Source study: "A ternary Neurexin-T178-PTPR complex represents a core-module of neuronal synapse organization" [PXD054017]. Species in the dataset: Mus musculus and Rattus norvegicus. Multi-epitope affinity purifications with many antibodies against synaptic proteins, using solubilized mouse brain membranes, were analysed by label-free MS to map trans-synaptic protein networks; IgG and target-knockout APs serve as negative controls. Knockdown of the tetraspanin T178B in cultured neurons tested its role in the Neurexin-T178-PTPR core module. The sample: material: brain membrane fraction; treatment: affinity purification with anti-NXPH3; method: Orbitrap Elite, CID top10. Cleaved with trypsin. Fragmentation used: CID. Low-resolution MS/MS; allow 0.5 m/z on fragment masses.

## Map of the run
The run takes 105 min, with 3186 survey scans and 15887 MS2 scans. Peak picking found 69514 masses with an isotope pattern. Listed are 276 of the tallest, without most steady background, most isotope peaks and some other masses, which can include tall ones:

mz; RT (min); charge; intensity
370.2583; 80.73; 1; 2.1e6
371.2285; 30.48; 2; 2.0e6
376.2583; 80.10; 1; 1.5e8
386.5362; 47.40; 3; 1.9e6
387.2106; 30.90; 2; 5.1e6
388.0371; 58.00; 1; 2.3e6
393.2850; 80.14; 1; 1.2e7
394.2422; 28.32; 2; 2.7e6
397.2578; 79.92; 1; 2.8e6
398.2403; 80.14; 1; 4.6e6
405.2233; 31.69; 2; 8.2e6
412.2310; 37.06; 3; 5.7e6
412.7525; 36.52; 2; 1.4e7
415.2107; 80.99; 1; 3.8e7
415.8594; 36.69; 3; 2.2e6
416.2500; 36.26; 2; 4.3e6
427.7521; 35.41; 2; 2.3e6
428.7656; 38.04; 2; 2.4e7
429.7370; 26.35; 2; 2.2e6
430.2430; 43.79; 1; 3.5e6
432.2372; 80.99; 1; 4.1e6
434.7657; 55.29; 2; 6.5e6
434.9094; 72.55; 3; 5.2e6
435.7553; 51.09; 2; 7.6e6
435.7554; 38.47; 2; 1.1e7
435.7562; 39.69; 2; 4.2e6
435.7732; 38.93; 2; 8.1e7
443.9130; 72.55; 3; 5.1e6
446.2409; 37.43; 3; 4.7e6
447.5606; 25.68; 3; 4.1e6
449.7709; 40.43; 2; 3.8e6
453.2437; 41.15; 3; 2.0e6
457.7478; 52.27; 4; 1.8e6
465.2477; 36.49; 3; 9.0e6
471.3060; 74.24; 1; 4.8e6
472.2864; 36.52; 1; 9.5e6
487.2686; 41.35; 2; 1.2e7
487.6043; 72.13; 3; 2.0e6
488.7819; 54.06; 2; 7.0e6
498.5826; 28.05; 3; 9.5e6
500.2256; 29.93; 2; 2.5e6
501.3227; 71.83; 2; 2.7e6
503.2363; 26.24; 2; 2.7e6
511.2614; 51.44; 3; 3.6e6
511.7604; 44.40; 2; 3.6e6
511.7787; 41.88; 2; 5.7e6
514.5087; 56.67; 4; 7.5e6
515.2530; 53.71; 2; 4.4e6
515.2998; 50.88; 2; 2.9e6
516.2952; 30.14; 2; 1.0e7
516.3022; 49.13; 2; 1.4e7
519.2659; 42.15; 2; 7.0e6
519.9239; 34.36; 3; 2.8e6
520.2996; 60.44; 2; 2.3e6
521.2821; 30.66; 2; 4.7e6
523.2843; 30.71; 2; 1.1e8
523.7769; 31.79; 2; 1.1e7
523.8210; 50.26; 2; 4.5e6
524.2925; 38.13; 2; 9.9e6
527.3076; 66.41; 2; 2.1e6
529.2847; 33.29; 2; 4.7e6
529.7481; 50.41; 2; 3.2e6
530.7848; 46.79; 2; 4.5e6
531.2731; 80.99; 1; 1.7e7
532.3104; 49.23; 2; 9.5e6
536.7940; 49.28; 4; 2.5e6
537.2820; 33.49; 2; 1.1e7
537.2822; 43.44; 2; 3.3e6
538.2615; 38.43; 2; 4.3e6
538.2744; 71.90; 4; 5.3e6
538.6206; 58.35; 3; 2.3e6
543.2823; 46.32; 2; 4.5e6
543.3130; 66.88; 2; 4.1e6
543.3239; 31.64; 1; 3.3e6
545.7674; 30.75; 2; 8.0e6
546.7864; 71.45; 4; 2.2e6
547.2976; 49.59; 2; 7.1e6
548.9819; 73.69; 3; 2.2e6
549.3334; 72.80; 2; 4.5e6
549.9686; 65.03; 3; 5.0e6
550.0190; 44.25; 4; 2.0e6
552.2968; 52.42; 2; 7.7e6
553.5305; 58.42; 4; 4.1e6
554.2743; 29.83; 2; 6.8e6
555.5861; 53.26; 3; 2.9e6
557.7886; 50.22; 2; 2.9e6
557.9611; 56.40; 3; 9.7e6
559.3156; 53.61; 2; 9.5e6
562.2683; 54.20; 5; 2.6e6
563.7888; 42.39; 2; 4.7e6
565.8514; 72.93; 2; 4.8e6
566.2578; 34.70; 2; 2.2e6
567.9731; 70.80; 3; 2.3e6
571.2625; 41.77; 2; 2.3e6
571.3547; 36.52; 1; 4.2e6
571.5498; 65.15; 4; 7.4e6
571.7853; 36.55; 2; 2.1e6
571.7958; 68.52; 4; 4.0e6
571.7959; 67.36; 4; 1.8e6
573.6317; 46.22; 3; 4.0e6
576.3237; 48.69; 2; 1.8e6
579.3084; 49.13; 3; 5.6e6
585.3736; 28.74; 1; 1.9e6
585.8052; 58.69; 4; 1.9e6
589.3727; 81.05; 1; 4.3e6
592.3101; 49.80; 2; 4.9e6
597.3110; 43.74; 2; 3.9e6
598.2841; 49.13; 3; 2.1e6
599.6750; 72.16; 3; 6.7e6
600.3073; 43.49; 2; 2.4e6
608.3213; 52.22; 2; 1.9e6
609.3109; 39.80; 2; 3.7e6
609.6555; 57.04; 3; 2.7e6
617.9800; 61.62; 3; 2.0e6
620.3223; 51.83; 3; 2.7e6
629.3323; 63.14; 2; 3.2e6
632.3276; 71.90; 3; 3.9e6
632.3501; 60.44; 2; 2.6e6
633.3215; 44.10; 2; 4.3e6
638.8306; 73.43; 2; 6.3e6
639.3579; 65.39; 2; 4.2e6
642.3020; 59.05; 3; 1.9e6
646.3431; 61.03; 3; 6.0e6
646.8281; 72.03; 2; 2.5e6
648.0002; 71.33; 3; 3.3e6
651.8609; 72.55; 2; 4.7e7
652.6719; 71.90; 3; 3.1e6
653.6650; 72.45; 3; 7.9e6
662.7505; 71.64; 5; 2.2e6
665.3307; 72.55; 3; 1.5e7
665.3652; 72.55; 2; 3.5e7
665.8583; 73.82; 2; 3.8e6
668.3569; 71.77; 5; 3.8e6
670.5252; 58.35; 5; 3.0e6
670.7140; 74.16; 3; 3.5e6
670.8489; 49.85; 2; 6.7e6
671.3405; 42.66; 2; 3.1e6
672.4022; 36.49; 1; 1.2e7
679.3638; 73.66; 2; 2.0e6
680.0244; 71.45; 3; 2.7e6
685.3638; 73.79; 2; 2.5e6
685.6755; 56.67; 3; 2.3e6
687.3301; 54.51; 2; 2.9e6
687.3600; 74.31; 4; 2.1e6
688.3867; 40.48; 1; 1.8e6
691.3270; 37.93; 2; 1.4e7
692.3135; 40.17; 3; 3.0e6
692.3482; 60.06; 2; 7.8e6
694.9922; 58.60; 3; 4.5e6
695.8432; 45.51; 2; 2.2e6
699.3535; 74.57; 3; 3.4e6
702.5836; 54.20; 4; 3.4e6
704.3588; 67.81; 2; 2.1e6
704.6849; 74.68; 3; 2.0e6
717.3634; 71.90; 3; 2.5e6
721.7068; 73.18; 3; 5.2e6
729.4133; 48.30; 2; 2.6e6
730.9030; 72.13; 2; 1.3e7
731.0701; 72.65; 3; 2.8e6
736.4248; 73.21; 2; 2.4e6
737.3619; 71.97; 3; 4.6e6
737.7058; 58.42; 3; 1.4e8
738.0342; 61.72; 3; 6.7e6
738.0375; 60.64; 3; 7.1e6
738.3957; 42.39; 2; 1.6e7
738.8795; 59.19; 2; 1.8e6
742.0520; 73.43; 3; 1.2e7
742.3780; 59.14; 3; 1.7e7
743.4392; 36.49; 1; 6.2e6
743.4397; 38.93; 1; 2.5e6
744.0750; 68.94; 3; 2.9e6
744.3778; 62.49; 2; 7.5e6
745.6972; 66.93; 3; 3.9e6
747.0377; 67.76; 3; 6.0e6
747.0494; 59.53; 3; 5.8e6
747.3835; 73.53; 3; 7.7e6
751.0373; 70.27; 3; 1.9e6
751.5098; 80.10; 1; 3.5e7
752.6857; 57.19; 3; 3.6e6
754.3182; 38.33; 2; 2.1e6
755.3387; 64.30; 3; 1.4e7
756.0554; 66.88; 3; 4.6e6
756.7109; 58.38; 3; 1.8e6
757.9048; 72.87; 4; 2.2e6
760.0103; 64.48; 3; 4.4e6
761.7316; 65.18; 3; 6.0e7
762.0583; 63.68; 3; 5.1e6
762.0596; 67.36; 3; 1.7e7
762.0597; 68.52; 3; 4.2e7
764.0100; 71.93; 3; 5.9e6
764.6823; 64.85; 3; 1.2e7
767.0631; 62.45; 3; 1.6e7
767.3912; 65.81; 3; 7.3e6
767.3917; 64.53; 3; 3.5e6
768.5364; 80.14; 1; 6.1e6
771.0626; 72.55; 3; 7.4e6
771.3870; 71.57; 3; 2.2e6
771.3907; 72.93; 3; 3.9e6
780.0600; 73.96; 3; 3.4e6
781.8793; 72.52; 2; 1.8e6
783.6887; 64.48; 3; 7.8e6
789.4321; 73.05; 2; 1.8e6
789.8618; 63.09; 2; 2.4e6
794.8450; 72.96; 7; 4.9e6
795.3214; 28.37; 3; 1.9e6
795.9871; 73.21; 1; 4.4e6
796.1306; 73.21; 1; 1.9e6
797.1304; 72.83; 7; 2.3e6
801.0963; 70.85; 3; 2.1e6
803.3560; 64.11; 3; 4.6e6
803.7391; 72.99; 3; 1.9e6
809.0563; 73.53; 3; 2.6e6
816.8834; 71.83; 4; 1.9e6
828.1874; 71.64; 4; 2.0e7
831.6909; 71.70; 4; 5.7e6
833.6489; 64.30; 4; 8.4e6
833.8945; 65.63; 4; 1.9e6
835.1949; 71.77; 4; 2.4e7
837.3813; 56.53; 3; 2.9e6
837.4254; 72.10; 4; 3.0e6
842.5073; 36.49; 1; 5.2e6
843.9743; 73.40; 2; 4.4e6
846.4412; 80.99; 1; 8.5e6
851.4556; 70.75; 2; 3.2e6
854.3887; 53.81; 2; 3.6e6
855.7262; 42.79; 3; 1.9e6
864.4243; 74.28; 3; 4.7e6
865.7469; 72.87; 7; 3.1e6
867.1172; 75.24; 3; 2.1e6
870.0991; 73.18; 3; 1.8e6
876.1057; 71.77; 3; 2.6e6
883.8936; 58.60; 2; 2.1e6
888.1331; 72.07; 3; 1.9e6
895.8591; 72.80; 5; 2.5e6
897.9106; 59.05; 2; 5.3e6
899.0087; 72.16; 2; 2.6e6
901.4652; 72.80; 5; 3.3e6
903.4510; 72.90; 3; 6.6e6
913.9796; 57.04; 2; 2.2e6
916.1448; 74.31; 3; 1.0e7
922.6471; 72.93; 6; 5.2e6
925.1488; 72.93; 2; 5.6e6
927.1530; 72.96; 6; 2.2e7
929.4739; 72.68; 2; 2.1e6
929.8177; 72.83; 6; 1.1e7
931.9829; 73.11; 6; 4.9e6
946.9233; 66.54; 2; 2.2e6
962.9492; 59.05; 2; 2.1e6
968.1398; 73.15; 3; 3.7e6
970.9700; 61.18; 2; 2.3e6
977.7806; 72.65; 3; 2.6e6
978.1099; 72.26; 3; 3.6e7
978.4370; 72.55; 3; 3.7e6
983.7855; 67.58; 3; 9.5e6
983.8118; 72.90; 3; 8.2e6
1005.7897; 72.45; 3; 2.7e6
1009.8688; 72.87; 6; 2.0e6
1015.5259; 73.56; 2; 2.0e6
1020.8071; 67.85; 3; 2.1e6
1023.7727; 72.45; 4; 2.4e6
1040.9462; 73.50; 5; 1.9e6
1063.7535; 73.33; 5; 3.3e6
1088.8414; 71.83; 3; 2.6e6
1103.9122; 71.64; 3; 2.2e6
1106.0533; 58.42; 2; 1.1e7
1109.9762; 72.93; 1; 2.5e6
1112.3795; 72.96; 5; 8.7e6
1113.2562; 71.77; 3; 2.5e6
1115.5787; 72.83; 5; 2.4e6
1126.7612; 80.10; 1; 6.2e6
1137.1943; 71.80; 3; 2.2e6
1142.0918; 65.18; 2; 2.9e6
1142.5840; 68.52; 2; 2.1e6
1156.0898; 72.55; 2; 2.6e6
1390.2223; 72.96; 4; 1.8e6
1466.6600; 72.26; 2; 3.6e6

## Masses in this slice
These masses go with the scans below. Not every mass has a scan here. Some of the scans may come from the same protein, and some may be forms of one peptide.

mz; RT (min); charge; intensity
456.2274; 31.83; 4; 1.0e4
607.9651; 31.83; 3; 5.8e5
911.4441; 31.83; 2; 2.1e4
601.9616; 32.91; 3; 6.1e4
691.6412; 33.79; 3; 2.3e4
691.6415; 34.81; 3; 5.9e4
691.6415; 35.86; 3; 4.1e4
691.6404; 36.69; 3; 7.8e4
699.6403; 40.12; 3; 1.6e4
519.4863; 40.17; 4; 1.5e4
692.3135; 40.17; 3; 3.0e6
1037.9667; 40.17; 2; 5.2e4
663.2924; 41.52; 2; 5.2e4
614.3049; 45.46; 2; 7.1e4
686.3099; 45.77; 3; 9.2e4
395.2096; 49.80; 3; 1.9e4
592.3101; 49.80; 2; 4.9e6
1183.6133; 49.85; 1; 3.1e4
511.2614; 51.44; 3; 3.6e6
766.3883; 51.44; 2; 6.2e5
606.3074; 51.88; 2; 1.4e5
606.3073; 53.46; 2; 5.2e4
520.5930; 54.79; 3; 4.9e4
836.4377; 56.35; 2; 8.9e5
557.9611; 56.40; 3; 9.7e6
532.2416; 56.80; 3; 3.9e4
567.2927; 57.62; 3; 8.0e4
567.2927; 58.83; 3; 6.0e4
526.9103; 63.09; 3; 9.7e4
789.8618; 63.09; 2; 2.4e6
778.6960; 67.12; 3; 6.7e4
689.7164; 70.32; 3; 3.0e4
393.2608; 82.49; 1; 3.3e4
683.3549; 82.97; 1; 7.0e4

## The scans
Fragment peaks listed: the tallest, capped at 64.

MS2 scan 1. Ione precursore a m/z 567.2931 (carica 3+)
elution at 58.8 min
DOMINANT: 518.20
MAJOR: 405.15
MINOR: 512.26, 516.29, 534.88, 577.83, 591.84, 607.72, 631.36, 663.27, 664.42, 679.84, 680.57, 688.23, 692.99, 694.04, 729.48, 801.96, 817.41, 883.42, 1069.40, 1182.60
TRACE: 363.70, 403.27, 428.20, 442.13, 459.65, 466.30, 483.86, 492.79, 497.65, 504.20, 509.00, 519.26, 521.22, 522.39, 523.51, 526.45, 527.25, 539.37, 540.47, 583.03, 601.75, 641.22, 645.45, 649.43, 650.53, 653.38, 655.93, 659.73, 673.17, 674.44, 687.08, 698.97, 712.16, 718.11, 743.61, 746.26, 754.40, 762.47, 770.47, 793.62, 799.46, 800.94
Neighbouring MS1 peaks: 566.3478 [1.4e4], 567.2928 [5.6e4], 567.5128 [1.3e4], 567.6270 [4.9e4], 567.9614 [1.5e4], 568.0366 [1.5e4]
Matched peaks: y(3) (405.15); y(4) (518.20); y(5) (631.36); y(6) (688.23); y(7) (817.41); y(11)^2 (655.93); y(12)^2 (729.48); b(5) (641.22); b(7) (883.42); b(7)^2 (442.13); b(9) (1069.40); b(10) (1182.60); b(10)^2 (591.84); b(12)^2 (698.97); y(9)-H2O^2 (521.22); b(8)-H2O^2 (497.65); b(9)-H2O^2 (526.45); b(6) or b(13)-H2O^2 (754.40); y(4) isotope (519.26)
Possible identities: {"LEFHNIET[+27.9949]GIITER": 0.90}
From: Neurexin-1 (Nrxn1, Q9CS84)

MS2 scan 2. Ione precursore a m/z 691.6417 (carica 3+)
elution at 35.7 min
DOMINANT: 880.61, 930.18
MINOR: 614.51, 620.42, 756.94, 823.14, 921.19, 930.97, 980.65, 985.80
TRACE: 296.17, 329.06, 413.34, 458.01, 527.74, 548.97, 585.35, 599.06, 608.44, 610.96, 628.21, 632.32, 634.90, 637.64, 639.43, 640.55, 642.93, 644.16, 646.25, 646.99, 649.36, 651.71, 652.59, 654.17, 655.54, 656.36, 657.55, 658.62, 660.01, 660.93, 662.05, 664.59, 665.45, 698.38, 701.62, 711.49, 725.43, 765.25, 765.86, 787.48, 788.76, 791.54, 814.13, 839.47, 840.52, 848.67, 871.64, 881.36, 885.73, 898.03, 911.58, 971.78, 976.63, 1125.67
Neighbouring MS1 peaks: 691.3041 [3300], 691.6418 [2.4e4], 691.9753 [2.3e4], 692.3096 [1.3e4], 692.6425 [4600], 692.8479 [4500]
Matched peaks: y(3) (413.34); y(5) (585.35); y(6) (656.36); y(7) (787.48); y(11)^2 (610.96); y(15)^2 (823.14); y(16)^2 (880.61); y(17)^2 (930.18); y(17)^3 (620.42); y(18)^2 (980.65); y(16)-H2O^2 (871.64); y(17)-H2O^2 (921.19); y(17)-H2O^3 (614.51)
Possible identities: {"LTVDD[-18.0106]QQAM[+15.9949]TGQMAGDHTR": 0.40, "LTVDDQQAM[+15.9949]T[-18.0106]GQMAGDHTR": 0.35, "LTVD[-18.0106]DQQAM[+15.9949]TGQMAGDHTR": 0.05, "none of these": 0.20}
The doubt is over which residue is modified.
From: Neurexin-1 (Nrxn1, Q9CS84), if the peptide is right

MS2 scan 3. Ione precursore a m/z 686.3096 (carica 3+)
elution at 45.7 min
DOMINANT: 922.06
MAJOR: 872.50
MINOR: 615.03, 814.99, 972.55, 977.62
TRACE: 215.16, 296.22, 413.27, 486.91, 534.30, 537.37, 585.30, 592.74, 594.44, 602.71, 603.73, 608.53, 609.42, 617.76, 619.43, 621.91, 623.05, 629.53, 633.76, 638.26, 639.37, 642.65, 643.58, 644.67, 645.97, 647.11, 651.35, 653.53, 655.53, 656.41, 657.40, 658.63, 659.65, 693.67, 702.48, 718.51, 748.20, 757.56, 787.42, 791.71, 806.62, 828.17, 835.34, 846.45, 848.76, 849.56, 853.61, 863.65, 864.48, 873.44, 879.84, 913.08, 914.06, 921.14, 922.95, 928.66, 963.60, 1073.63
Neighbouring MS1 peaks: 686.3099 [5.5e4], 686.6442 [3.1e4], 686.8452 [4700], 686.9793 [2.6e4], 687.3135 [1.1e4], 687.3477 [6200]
Matched peaks: y(3) (413.27); y(5) (585.30); y(6) (656.41); y(7) (787.42); y(9)^2 (486.91); y(10)^2 (537.37); y(15)^2 (814.99); y(16)^2 (872.50); y(17)^2 (922.06); y(17)^3 (615.03); b(2) (215.16); b(3)-H2O (296.22); y(9) or y(18)^2 (972.55); y(6) isotope (657.40)
Possible identities: {"LTVDD[-18.0106]QQAMTGQMAGDHTR": 0.70, "none of these": 0.30}
From: Neurexin-1 (Nrxn1, Q9CS84), if the peptide is right

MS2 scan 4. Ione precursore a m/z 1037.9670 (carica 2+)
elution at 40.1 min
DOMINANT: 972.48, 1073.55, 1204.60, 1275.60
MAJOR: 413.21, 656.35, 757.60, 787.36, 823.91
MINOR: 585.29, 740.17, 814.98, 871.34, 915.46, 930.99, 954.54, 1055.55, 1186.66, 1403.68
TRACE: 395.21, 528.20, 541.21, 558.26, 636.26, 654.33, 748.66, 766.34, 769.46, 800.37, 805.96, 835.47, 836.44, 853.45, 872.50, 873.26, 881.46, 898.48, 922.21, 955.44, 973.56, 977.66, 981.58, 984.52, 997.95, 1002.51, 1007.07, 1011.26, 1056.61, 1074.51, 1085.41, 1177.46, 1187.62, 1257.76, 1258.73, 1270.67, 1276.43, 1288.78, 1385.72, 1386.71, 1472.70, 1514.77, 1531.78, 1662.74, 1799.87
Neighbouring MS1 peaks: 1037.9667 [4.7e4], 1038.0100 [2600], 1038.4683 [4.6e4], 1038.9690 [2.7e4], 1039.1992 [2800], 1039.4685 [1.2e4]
Matched peaks: y(3) (413.21); y(4) (528.20); y(5) (585.29); y(6) (656.35); y(7) (787.36); y(8) (915.46); y(9) (972.48); y(10) (1073.55); y(11) (1204.60); y(12) (1275.60); y(13) (1403.68); y(14) (1531.78); y(14)^2 (766.34); y(15)^2 (823.91); y(16)^2 (881.46); y(17)^2 (930.99); y(18)^2 (981.58); b(7) (800.37); b(8) (871.34); b(9) (1002.51); b(12) (1288.78); b(16) (1662.74); b(17) (1799.87); y(3)-H2O (395.21); y(7)-H2O (769.46); y(8)-NH3 (898.48); y(9)-H2O (954.54); y(10)-H2O (1055.55); y(13)-H2O (1385.72); y(13)-NH3 (1386.71); y(14)-NH3 (1514.77); y(14)-H2O^2 (757.60); y(15)-H2O^2 (814.98); y(17)-H2O^2 (922.21); b(6)-H2O (654.33); b(8)-H2O (853.45); b(9)-H2O (984.52); b(10)-H2O (1085.41); b(12)-H2O (1270.67); b(14)-H2O (1472.70); b(8) isotope (872.50); y(9) isotope (973.56); y(10)-H2O isotope (1056.61); y(10) isotope (1074.51); y(12) isotope (1276.43)
Possible identities: {"LTVDDQQAMTGQMAGDHTR": 0.99}
From: Neurexin-1 (Nrxn1, Q9CS84)

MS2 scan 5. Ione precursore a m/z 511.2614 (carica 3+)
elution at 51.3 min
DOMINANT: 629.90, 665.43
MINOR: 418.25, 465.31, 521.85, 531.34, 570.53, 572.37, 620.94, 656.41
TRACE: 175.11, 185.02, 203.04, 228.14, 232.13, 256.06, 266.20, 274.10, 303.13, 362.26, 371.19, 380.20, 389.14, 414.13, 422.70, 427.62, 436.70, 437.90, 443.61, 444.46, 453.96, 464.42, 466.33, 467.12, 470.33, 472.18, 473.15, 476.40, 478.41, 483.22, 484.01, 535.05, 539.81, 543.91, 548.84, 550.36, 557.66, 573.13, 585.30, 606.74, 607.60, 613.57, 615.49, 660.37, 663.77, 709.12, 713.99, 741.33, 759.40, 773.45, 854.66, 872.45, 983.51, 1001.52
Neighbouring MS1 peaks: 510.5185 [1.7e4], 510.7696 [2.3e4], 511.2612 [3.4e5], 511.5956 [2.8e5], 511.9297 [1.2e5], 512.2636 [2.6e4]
Matched peaks: y(3) (303.13); y(4) (418.25); y(5) (531.34); y(6) (660.37); y(7) (773.45); y(8)^2 (465.31); y(9)^2 (521.85); y(10)^2 (572.37); y(11)^2 (629.90); y(12)^2 (665.43); b(2) (203.04); b(4) (389.14); b(7) (759.40); b(8) (872.45); b(8)^2 (436.70); b(9) (1001.52); y(11)-H2O^2 (620.94); y(12)-H2O^2 (656.41); b(2)-H2O (185.02); b(3)-H2O (256.06); b(5)-H2O (472.18); b(6)-H2O (585.30); b(7)-H2O (741.33); b(10)-H2O^2 (548.84)
Possible identities: {"DSADTLRLELDAGR": 0.99}
From: Neurexin-1 (Nrxn1, Q9CS84)

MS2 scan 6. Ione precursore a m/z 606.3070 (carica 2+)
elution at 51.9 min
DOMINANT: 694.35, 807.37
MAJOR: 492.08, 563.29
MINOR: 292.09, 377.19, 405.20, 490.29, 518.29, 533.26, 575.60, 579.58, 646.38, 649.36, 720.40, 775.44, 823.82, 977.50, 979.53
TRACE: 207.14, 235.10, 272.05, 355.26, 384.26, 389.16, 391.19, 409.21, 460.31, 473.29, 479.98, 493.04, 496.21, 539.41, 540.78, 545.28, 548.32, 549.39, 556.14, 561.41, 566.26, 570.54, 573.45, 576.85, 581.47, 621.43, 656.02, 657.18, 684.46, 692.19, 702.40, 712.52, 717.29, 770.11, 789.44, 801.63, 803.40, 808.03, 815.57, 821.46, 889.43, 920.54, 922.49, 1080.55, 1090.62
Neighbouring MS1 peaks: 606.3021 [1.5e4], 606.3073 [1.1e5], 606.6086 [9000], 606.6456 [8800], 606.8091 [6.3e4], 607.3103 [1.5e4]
Matched peaks: y(3) (391.19); y(4) (492.08); y(5) (563.29); y(6) (694.35); y(7) (807.37); y(8) (920.54); y(9) (977.50); b(2) (235.10); b(3) (292.09); b(4) (405.20); b(5) (518.29); b(6) (649.36); b(7) (720.40); b(8) (821.46); b(9) (922.49); y(2)-H2O (272.05); y(5)-H2O (545.28); y(7)-H2O (789.44); b(7)-H2O (702.40); b(8)-H2O (803.40); a(2) (207.14); a(4) (377.19); a(5) (490.29); y(4) isotope (493.04)
Possible identities: {"AYGILMATTS[+27.9949]R": 0.80, "AYGILMATT[+27.9949]SR": 0.10}
The doubt is over which residue is modified.
From: Neurexin-1 (Nrxn1, Q9CS84)

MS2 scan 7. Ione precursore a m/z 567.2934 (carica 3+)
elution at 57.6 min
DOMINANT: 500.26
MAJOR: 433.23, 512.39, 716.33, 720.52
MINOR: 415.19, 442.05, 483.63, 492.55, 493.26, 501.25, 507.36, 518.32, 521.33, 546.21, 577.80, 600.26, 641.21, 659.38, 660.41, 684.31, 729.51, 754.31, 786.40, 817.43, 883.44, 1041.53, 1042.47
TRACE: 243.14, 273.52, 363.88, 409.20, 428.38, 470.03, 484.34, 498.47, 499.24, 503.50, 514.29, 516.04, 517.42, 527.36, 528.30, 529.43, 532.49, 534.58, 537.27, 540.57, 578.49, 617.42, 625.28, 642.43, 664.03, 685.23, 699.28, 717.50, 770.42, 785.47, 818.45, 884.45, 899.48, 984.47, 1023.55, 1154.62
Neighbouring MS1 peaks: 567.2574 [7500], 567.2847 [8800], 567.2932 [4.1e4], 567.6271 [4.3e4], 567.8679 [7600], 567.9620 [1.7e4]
The same precursor as scan 1. A modification may sit on another residue here, which would move the fragments between the two sites. Recurring here: that scan's b(5), b(7), y(7) and y(12)^2.
Matched peaks: y(3) (433.23); y(4) (546.21); y(5) (659.38); y(6) (716.33); y(7) (817.43); y(7)^2 (409.20); y(12)^2 (729.51); b(2) (243.14); b(4) (527.36); b(5) (641.21); b(6) (754.31); b(7) (883.44); b(8) (984.47); b(9) (1041.53); b(10) (1154.62); b(10)^2 (577.80); y(3)-H2O (415.19); y(12)-H2O^2 (720.52); b(9)-H2O (1023.55); b(9)-H2O^2 (512.39); b(11)-H2O^2 (625.28); b(9)^2 or y(9)-H2O^2 (521.33); y(5) isotope (660.41); y(6) isotope (717.50); y(7) isotope (818.45); b(7) isotope (884.45); b(9) isotope (1042.47)
Possible identities: {"LEFHNIETGIIT[+27.9949]ER": 0.85, "none of these": 0.15}
From: Neurexin-1 (Nrxn1, Q9CS84)

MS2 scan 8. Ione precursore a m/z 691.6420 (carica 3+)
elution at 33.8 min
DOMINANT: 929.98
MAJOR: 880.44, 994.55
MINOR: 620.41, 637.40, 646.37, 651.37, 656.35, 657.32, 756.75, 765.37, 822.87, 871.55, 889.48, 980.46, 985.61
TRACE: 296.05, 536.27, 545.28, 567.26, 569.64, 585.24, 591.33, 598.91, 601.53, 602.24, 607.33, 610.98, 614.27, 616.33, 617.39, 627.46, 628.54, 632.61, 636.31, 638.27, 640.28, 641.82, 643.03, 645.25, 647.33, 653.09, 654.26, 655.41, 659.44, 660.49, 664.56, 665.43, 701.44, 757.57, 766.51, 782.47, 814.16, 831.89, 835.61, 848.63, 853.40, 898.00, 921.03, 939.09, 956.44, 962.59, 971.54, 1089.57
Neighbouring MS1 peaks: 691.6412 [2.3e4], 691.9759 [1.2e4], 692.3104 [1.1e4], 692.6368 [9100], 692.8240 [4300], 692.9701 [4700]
Matched peaks: -
Possible identities: no reliable match

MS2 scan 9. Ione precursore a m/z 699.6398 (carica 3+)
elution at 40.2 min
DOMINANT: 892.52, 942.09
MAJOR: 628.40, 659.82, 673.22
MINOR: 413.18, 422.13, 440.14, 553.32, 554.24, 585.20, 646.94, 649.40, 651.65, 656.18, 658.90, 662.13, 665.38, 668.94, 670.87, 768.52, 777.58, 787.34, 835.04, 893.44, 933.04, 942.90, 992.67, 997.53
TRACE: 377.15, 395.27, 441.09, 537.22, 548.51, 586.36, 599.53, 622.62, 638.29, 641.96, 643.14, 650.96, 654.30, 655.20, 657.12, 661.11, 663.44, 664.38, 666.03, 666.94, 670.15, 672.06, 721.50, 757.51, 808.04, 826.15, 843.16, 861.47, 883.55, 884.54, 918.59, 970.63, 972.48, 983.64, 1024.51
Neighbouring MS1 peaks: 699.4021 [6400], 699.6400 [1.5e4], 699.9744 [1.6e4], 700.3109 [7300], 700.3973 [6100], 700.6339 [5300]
Matched peaks: -
Possible identities: unknown

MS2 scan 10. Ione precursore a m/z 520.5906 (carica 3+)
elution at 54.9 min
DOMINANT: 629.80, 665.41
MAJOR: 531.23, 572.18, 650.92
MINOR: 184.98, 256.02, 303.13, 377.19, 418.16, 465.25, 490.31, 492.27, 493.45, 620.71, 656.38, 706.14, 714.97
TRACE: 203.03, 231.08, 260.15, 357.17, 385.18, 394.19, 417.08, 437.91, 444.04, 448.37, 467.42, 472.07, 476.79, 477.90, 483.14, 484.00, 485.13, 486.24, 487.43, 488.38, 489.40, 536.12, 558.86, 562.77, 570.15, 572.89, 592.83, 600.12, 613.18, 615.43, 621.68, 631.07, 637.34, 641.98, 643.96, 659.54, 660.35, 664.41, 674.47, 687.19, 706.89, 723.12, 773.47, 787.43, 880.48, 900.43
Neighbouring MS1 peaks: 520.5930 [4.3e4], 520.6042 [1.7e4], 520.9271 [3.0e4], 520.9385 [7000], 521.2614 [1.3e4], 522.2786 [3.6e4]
Against scan 5, the neutral mass is about 27.99 Da heavier. The peaks in common include that scan's y(3), y(4), y(5), y(6), y(7), y(8)^2 and y(12)^2. Moved by the same mass: scan 5's b(2) to 231.08, b(4) to 417.08, b(7) to 787.43, b(8) to 900.43.
Matched peaks: y(3) (303.13); y(4) (418.16); y(5) (531.23); y(6) (660.35); y(7) (773.47); y(8)^2 (465.25); y(12)^2 (665.41); b(2) (231.08); b(4) (417.08); b(7) (787.43); b(7)^2 (394.19); b(8) (900.43); b(6)-H2O (613.18); a(2) (203.03); y(10)^2 or b(10)^2 (572.18); y(11)^2 or b(11)^2 (629.80)
Possible identities: {"DS[+27.9949]ADTLRLELDAGR": 0.65, "[+27.9949]-DSADTLRLELDAGR": 0.25}
The doubt is over which residue is modified.
From: Neurexin-1 (Nrxn1, Q9CS84)

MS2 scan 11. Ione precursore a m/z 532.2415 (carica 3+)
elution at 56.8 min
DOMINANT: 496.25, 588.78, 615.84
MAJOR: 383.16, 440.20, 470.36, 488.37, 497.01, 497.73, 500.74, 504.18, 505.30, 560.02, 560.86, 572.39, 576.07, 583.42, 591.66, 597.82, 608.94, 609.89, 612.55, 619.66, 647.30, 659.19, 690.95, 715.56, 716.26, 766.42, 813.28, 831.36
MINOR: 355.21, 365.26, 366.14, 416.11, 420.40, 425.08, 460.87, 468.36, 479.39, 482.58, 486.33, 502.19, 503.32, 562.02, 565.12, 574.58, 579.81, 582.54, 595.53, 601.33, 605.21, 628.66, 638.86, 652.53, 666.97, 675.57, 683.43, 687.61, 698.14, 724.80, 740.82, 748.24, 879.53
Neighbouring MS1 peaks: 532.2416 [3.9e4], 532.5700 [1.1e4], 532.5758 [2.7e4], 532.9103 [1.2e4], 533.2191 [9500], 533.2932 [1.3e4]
Matched peaks: y(3) (425.08); y(4) (572.39); y(5) (659.19); y(6) (716.26); y(7) (831.36); y(7)^2 (416.11); y(8)^2 (497.73); y(10)^2 (597.82); y(11)^2 (647.30); b(6) (601.33); b(8) (879.53); b(8)^2 (440.20); b(7)^2 or b(4)-H2O (383.16); y(12)^2 or y(6)-H2O (698.14)
Possible identities: {"EATVLSYDGSM[+15.9949]FMK": 0.45, "EATVLSYDGSMYMK": 0.30, "EASILSYDGSMYMK": 0.15, "EATVLSYDGSMFM[+15.9949]K": 0.10}
From: Neurexin-1 (Nrxn1, Q9CS84), if the peptide is right

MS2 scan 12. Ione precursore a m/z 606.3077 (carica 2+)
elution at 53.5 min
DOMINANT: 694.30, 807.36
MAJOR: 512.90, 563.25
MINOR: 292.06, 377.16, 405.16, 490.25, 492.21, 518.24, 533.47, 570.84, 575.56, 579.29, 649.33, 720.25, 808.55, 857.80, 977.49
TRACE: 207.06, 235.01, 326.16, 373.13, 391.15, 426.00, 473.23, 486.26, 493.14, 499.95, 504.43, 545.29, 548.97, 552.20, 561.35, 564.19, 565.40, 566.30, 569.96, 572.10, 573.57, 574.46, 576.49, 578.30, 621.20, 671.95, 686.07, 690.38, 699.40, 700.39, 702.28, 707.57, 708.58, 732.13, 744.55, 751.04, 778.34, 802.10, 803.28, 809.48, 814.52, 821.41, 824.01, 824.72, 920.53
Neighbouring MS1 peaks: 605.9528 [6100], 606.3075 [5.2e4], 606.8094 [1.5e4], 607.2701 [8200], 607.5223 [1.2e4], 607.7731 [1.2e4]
Matched peaks: y(3) (391.15); y(4) (492.21); y(5) (563.25); y(6) (694.30); y(7) (807.36); y(8) (920.53); y(9) (977.49); y(10)^2 (570.84); b(2) (235.01); b(3) (292.06); b(4) (405.16); b(5) (518.24); b(6) (649.33); b(7) (720.25); b(8) (821.41); y(3)-H2O (373.13); y(5)-H2O (545.29); b(7)-H2O (702.28); b(8)-H2O (803.28); a(2) (207.06); a(4) (377.16); a(5) (490.25); y(4) isotope (493.14); y(5) isotope (564.19); y(7) isotope (808.55)
Possible identities: {"AYGILMATTS[+27.9949]R": 0.55, "AYGILMATT[+27.9949]SR": 0.35}
The doubt is over which residue is modified.
From: Neurexin-1 (Nrxn1, Q9CS84)

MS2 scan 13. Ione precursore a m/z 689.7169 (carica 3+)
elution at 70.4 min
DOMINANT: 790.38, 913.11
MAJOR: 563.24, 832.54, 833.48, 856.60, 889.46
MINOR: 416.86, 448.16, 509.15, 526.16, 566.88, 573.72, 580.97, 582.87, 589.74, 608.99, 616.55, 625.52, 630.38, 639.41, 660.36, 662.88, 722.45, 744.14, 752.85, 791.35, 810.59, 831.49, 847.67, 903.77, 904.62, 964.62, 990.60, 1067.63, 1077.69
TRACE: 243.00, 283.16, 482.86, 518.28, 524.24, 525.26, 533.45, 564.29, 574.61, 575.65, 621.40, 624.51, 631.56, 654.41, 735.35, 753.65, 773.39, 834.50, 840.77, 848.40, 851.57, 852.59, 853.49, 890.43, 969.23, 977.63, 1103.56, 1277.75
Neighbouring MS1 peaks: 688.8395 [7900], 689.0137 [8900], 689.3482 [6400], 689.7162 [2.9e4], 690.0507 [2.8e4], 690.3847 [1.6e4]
Matched peaks: y(3) (448.16); y(4) (563.24); y(6) (790.38); y(7) (889.46); y(8) (990.60); y(9) (1103.56); y(10)^2 (616.55); y(15)^2 (856.60); y(16)^2 (913.11); y(17)^2 (977.63); b(2) (243.00); b(5) (524.24); b(9) (964.62); b(9)^2 (482.86); b(10) (1077.69); b(11)^2 (589.74); b(12) (1277.75); b(12)^2 (639.41); b(14)^2 (752.85); b(15)^2 (810.59); y(6)-NH3 (773.39); b(11)-H2O^2 (580.97); b(12)-H2O^2 (630.38); y(12)^2 or b(14)-H2O^2 (744.14); y(4) isotope (564.29); y(6) isotope (791.35)
Possible identities: {"LELD[-18.0106]AGRVKLTVNLDC[+57.0215]IR": 0.85, "none of these": 0.15}
From: Neurexin-1 (Nrxn1, Q9CS84)

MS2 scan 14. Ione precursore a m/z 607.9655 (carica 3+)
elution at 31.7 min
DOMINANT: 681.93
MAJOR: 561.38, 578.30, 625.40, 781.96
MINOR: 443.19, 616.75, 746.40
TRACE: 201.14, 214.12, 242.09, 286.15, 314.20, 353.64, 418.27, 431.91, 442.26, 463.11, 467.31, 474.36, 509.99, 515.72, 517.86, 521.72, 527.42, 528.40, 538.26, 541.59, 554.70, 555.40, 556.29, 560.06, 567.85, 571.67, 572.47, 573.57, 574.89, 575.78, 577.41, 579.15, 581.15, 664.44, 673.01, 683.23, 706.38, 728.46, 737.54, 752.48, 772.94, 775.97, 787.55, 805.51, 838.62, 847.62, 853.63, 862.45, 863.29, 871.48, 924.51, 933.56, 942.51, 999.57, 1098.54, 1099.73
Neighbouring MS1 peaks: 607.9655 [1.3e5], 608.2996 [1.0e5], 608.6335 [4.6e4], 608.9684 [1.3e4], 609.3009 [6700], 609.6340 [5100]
Matched peaks: y(5) (578.30); y(6) (706.38); y(7) (805.51); y(8) (862.45); y(8)^2 (431.91); y(9) (933.56); y(9)^2 (467.31); y(10)^2 (517.86); y(11)^2 (561.38); y(12)^2 (625.40); y(13)^2 (681.93); y(14)^2 (746.40); y(15)^2 (781.96); y(15)^3 (521.72); y(16)^2 (847.62); y(14)-H2O^2 (737.54); b(2)-H2O (242.09); b(4)-H2O (442.26); b(4)-NH3 (443.19); b(5)-NH3 (556.29); b(9)-H2O (942.51); y(12)-H2O^2 or y(12)-NH3^2 (616.75); y(5) isotope (579.15); y(8) isotope (863.29)
Possible identities: {"QMAEIQSTAGVKPSC[+57.0215]SK": 0.99}
From: Neurexin-1 (Nrxn1, Q9CS84)

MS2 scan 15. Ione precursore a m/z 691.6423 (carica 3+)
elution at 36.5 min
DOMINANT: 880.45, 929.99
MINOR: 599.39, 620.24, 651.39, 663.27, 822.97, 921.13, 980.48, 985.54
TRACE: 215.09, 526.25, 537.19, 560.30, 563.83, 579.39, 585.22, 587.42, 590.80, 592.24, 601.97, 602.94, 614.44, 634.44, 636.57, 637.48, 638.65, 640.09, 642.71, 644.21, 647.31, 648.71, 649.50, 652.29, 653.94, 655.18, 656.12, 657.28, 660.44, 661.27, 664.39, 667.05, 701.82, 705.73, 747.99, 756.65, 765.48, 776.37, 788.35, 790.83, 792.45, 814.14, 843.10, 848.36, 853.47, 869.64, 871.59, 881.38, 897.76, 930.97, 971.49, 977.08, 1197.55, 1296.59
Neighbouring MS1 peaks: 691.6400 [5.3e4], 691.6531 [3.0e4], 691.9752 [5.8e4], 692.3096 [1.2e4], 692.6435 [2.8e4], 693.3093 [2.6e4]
Matched peaks: y(5) (585.22); y(11)^2 (601.97); y(12)^2 (637.48); y(14)^2 (765.48); y(15)^2 (822.97); y(16)^2 (880.45); y(17)^2 (929.99); y(17)^3 (620.24); y(18)^2 (980.48); b(2) (215.09); y(17)-H2O^2 (921.13); b(5)-H2O (526.25); b(8)-H2O (853.47); b(8) or y(16)-H2O^2 (871.59)
Possible identities: {"LTVDDQQAMT[-18.0106]GQM[+15.9949]AGDHTR": 0.40, "LTVDDQQAM[+15.9949]T[-18.0106]GQMAGDHTR": 0.25, "LTVDD[-18.0106]QQAM[+15.9949]TGQMAGDHTR": 0.10, "LTVDDQQAM[+15.9949]TGQMAGD[-18.0106]HTR": 0.10, "none of these": 0.15}
The doubt is over which residue is modified.
From: Neurexin-1 (Nrxn1, Q9CS84), if the peptide is right

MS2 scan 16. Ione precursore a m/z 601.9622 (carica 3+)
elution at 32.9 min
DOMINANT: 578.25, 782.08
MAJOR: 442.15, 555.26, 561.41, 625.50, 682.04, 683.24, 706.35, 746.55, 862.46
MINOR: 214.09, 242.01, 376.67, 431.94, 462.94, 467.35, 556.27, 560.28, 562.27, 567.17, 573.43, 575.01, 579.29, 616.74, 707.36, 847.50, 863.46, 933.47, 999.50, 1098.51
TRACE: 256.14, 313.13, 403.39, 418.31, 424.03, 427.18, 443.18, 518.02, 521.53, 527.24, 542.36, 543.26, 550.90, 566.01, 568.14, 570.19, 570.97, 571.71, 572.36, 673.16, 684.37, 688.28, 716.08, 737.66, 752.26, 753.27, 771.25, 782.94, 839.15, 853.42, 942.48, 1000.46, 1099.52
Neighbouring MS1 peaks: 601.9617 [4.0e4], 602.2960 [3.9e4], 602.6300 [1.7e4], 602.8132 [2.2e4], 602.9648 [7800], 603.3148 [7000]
Matched peaks: -
Possible identities: no reliable match

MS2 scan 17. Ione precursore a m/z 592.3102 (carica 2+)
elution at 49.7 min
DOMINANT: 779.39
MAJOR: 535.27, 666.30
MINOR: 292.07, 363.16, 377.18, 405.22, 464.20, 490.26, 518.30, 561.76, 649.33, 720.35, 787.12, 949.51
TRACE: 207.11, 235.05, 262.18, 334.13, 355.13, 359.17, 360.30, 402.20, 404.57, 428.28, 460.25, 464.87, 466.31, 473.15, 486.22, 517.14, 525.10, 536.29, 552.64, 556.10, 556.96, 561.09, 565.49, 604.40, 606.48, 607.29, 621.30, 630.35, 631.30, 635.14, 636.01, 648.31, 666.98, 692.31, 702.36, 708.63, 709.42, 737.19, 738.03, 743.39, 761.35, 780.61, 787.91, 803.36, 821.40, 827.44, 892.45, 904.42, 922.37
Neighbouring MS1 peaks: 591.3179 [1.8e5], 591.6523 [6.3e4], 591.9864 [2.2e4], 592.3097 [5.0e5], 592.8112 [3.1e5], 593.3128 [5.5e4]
Matched peaks: y(2) (262.18); y(3) (363.16); y(4) (464.20); y(5) (535.27); y(6) (666.30); y(7) (779.39); y(8) (892.45); y(9) (949.51); y(10)^2 (556.96); b(2) (235.05); b(3) (292.07); b(4) (405.22); b(5) (518.30); b(6) (649.33); b(7) (720.35); b(8) (821.40); y(6)-H2O (648.31); y(7)-H2O (761.35); b(6)-H2O (631.30); b(8)-H2O (803.36); a(2) (207.11); a(4) (377.18); a(5) (490.26); a(6) (621.30); y(5) isotope (536.29)
Possible identities: {"AYGILMATTSR": 0.99}
From: Neurexin-1 (Nrxn1, Q9CS84)

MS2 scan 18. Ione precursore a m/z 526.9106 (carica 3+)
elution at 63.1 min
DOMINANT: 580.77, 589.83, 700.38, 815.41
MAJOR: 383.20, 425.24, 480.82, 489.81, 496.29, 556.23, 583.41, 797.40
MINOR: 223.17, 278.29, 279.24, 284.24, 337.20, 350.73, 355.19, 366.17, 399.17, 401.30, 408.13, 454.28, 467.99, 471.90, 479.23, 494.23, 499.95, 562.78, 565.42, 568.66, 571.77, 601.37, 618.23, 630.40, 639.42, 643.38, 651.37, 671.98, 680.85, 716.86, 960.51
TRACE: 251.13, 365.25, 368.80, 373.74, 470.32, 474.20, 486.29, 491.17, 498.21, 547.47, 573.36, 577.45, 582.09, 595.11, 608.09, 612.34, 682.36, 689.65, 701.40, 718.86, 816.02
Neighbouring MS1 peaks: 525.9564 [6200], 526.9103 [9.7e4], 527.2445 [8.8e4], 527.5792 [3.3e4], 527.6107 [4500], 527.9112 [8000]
Matched peaks: y(2) (278.29); y(3) (425.24); y(4) (556.23); y(5) (643.38); y(6) (700.38); y(6)^2 (350.73); y(7) (815.41); y(7)^2 (408.13); y(8)^2 (489.81); y(10)^2 (589.83); y(11)^2 (639.42); b(4) (401.30); b(6) (601.37); b(12)^2 (651.37); y(6)-H2O (682.36); b(3)-H2O (284.24); b(5)-H2O (496.29); b(6)-H2O (583.41); b(7)-H2O^2 (373.74); a(5) (486.29); a(6) (573.36); y(6) isotope (701.40)
Possible identities: {"EATVLSYDGSMFMK": 0.99}
From: Neurexin-1 (Nrxn1, Q9CS84)

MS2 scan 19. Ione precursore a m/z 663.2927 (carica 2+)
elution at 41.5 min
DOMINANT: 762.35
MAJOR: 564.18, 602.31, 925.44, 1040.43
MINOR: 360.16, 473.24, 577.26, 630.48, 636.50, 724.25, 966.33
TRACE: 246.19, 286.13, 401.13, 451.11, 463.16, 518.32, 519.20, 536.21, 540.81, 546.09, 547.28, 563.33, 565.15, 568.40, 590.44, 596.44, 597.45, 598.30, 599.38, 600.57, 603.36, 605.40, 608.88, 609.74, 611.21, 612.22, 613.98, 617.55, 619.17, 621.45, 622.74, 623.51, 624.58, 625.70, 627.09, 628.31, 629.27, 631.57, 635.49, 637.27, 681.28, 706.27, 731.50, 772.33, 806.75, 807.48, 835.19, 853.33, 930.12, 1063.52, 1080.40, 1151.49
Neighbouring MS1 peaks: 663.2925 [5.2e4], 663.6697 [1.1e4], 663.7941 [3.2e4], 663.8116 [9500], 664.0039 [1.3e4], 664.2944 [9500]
Matched peaks: y(2) (246.19); y(3) (360.16); y(4) (473.24); y(5) (602.31); y(6) (762.35); y(7) (925.44); y(7)^2 (463.16); y(8) (1040.43); y(9)^2 (577.26); b(3) (286.13); b(4) (401.13); b(5) (564.18); b(6) (724.25); b(7) (853.33); b(8) (966.33); b(9) (1080.40); b(10) (1151.49); b(6)-H2O (706.27); b(7)-H2O (835.19); a(5) (536.21); b(5) isotope (565.15); y(5) isotope (603.36)
Possible identities: {"GDIDYC[+57.0215]ELNAR": 0.99}
From: Neurexin-1 (Nrxn1, Q9CS84)

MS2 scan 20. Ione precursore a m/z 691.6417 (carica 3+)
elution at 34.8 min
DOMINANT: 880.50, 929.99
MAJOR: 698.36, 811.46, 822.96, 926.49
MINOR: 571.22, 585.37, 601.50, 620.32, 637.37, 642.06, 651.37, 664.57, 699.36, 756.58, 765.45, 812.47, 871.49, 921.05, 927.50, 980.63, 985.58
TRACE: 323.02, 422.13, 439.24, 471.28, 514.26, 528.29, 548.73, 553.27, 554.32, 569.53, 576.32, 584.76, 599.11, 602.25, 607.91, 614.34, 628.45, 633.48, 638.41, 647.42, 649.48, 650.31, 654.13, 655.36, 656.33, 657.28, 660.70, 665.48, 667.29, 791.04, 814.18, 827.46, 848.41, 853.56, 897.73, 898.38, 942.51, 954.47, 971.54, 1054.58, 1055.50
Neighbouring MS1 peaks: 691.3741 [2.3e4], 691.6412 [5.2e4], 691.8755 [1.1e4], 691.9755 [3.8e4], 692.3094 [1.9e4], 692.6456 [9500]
Matched peaks: y(5) (585.37); y(6) (656.33); y(10) (1055.50); y(12)^2 (637.37); y(14)^2 (765.45); y(15)^2 (822.96); y(16)^2 (880.50); y(17)^2 (929.99); y(18)^2 (980.63); b(8) (871.49); y(14)-H2O^2 (756.58); y(17)-H2O^2 (921.05); b(8)-H2O (853.56)
Possible identities: {"LTVDDQQAM[+15.9949]T[-18.0106]GQMAGDHTR": 0.45, "LTVDDQQAM[+15.9949]TGQMAGD[-18.0106]HTR": 0.20, "LTVDDQQAM[+15.9949]TGQMAGDHT[-18.0106]R": 0.10, "LTVDDQQAMT[-18.0106]GQM[+15.9949]AGDHTR": 0.05, "none of these": 0.20}
The doubt is over which residue is modified.
From: Neurexin-1 (Nrxn1, Q9CS84), if the peptide is right

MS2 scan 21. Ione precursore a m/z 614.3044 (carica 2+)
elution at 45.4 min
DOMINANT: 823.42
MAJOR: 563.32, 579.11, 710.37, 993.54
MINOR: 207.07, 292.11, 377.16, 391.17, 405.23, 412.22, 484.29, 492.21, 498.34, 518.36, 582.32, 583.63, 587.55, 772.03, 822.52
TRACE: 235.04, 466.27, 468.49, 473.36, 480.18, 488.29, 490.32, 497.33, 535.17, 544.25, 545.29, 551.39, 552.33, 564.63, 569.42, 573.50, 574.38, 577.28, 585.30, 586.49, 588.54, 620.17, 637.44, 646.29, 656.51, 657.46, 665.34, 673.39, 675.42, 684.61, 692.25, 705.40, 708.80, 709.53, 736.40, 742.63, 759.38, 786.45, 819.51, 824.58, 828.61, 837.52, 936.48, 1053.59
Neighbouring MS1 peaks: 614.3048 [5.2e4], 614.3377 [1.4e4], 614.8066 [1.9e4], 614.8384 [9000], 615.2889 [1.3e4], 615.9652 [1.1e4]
Against scan 17, the neutral mass is about 43.99 Da heavier. The peaks in common include that scan's b(2), b(3), b(4) and b(5). Shifted by that mass, divided by the ion's charge: scan 17's y(6) to 710.37, y(7) to 823.42, y(8) to 936.48, y(9) to 993.54, y(10)^2 to 579.11.
Matched peaks: y(3) (391.17); y(4) (492.21); y(5) (563.32); y(6) (710.37); y(7) (823.42); y(7)^2 (412.22); y(8) (936.48); y(9) (993.54); y(9)^2 (497.33); y(10)^2 (579.11); b(2) (235.04); b(3) (292.11); b(4) (405.23); b(5) (518.36); b(6) (665.34); b(7) (736.40); b(8) (837.52); b(10) (1053.59); y(6)-H2O (692.25); b(8)-H2O (819.51); a(2) (207.07); a(4) (377.16); a(5) (490.32); y(7) isotope (824.58)
Possible identities: {"AYGILM[+15.9949]ATTS[+27.9949]R": 0.55, "AYGILM[+15.9949]ATT[+27.9949]SR": 0.35}
The doubt is over which residue is modified.
From: Neurexin-1 (Nrxn1, Q9CS84)

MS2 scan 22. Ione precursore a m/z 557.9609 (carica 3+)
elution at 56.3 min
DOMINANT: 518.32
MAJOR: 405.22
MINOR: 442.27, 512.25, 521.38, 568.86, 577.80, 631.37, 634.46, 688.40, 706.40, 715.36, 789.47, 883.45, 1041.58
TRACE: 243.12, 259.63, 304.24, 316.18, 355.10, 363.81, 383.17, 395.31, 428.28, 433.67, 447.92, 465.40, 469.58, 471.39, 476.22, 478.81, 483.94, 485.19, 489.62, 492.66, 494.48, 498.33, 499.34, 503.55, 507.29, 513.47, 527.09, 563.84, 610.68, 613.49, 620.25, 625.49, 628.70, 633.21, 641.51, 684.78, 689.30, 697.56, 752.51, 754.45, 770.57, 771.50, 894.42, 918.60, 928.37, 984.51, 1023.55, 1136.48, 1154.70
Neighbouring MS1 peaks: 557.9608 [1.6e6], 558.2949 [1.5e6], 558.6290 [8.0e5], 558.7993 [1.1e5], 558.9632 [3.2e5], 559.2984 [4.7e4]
Relative to scan 1, this peptide measures about 28.00 Da lighter. Recurring here: that scan's b(7), b(7)^2, y(3), y(4), y(5) and y(6). Moved by the same mass, divided by the ion's charge: scan 1's b(9) to 1041.58, b(10) to 1154.70, b(10)^2 to 577.80, y(7) to 789.47, y(12)^2 to 715.36.
Matched peaks: y(2) (304.24); y(3) (405.22); y(4) (518.32); y(4)^2 (259.63); y(5) (631.37); y(5)^2 (316.18); y(6) (688.40); y(7) (789.47); y(7)^2 (395.31); y(8) (918.60); y(12)^2 (715.36); b(2) (243.12); b(6) (754.45); b(7) (883.45); b(7)^2 (442.27); b(8) (984.51); b(9) (1041.58); b(9)^2 (521.38); b(10) (1154.70); b(10)^2 (577.80); b(11)^2 (634.46); y(5)-H2O (613.49); y(12)-H2O^2 (706.40); b(8)-H2O^2 (483.94); b(9)-H2O (1023.55); b(9)-H2O^2 (512.25); b(10)-H2O^2 (568.86); y(6) isotope (689.30)
Possible identities: {"LEFHNIETGIITER": 0.99}
From: Neurexin-1 (Nrxn1, Q9CS84)

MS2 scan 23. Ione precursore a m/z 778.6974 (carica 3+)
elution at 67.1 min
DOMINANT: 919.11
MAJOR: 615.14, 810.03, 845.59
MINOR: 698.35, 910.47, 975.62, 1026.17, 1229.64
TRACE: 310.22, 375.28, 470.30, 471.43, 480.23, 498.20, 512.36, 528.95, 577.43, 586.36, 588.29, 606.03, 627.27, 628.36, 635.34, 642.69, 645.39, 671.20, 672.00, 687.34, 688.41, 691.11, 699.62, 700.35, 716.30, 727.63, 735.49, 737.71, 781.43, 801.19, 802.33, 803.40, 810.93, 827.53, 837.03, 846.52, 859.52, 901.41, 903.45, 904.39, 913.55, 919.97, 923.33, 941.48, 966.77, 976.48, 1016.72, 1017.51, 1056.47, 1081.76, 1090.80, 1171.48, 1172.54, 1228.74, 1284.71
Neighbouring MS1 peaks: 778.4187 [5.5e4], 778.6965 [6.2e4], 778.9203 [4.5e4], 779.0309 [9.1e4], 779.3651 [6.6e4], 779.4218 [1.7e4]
Matched peaks: y(4) (512.36); y(5) (698.35); y(6) (827.53); y(7) (941.48); y(8) (1056.47); y(8)^2 (528.95); y(9) (1171.48); y(9)^2 (586.36); y(10) (1284.71); y(10)^2 (642.69); y(11)^2 (699.62); y(12)^2 (781.43); y(13)^2 (810.03); y(14)^2 (845.59); y(15)^2 (919.11); y(16)^2 (975.62); y(17)^2 (1026.17); y(18)^2 (1090.80); b(5) (498.20); b(7) (716.30); b(5)-H2O (480.23); b(6)-H2O (627.27); b(6)-H2O isotope (628.36); y(9) isotope (1172.54)
Possible identities: {"GPETLFAGYNLN[+0.9840]DNEWHTVR": 0.98}
From: Neurexin-1 (Nrxn1, Q9CS84)

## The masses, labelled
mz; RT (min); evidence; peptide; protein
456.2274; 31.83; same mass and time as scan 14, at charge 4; QMAEIQSTAGVKPSC[+57.0215]SK; Nrxn1
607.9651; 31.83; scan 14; QMAEIQSTAGVKPSC[+57.0215]SK; Nrxn1
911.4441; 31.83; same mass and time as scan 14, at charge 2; QMAEIQSTAGVKPSC[+57.0215]SK; Nrxn1
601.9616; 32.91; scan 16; not assigned; -
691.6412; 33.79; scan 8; not assigned; -
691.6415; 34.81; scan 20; LTVDDQQAM[+15.9949]T[-18.0106]GQMAGDHTR (only a guess); Nrxn1, if the peptide is right
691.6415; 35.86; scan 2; LTVDD[-18.0106]QQAM[+15.9949]TGQMAGDHTR (only a guess); Nrxn1, if the peptide is right
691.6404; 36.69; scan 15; LTVDDQQAMT[-18.0106]GQM[+15.9949]AGDHTR (only a guess); Nrxn1, if the peptide is right
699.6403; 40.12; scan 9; not assigned; -
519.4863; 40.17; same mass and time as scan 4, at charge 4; LTVDDQQAMTGQMAGDHTR; Nrxn1
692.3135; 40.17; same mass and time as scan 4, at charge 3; LTVDDQQAMTGQMAGDHTR; Nrxn1
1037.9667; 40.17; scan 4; LTVDDQQAMTGQMAGDHTR; Nrxn1
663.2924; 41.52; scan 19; GDIDYC[+57.0215]ELNAR; Nrxn1
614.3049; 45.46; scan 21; AYGILM[+15.9949]ATTS[+27.9949]R (site uncertain); Nrxn1
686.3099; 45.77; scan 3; LTVDD[-18.0106]QQAMTGQMAGDHTR (uncertain); Nrxn1, if the peptide is right
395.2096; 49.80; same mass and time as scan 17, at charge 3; AYGILMATTSR; Nrxn1
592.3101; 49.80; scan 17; AYGILMATTSR; Nrxn1
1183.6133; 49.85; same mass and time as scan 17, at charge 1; AYGILMATTSR; Nrxn1
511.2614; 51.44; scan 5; DSADTLRLELDAGR; Nrxn1
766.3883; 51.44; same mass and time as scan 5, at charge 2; DSADTLRLELDAGR; Nrxn1
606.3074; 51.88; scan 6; AYGILMATTS[+27.9949]R (site uncertain); Nrxn1
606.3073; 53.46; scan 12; AYGILMATTS[+27.9949]R (site uncertain); Nrxn1
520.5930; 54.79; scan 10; DS[+27.9949]ADTLRLELDAGR (site uncertain); Nrxn1
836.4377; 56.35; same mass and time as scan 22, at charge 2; LEFHNIETGIITER; Nrxn1
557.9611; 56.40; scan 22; LEFHNIETGIITER; Nrxn1
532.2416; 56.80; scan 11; EATVLSYDGSM[+15.9949]FMK (only a guess); Nrxn1, if the peptide is right
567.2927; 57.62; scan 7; LEFHNIETGIIT[+27.9949]ER; Nrxn1
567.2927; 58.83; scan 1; LEFHNIET[+27.9949]GIITER; Nrxn1
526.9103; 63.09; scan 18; EATVLSYDGSMFMK; Nrxn1
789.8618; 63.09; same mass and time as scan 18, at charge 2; EATVLSYDGSMFMK; Nrxn1
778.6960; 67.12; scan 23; GPETLFAGYNLN[+0.9840]DNEWHTVR; Nrxn1
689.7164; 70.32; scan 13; LELD[-18.0106]AGRVKLTVNLDC[+57.0215]IR; Nrxn1
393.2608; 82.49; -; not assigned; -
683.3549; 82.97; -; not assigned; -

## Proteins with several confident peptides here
- Scans 1, 4, 5, 6, 7, 10, 12, 13, 14, 17, 18, 19, 21, 22 and 23: 9 peptides of Neurexin-1 (Nrxn1, Q9CS84). These scans cover residues 665-681, 722-735, 758-793, 801-820, 830-862 and 893-903 of its 1514 residues. Scans 2, 3, 11, 15 and 20 may belong here too.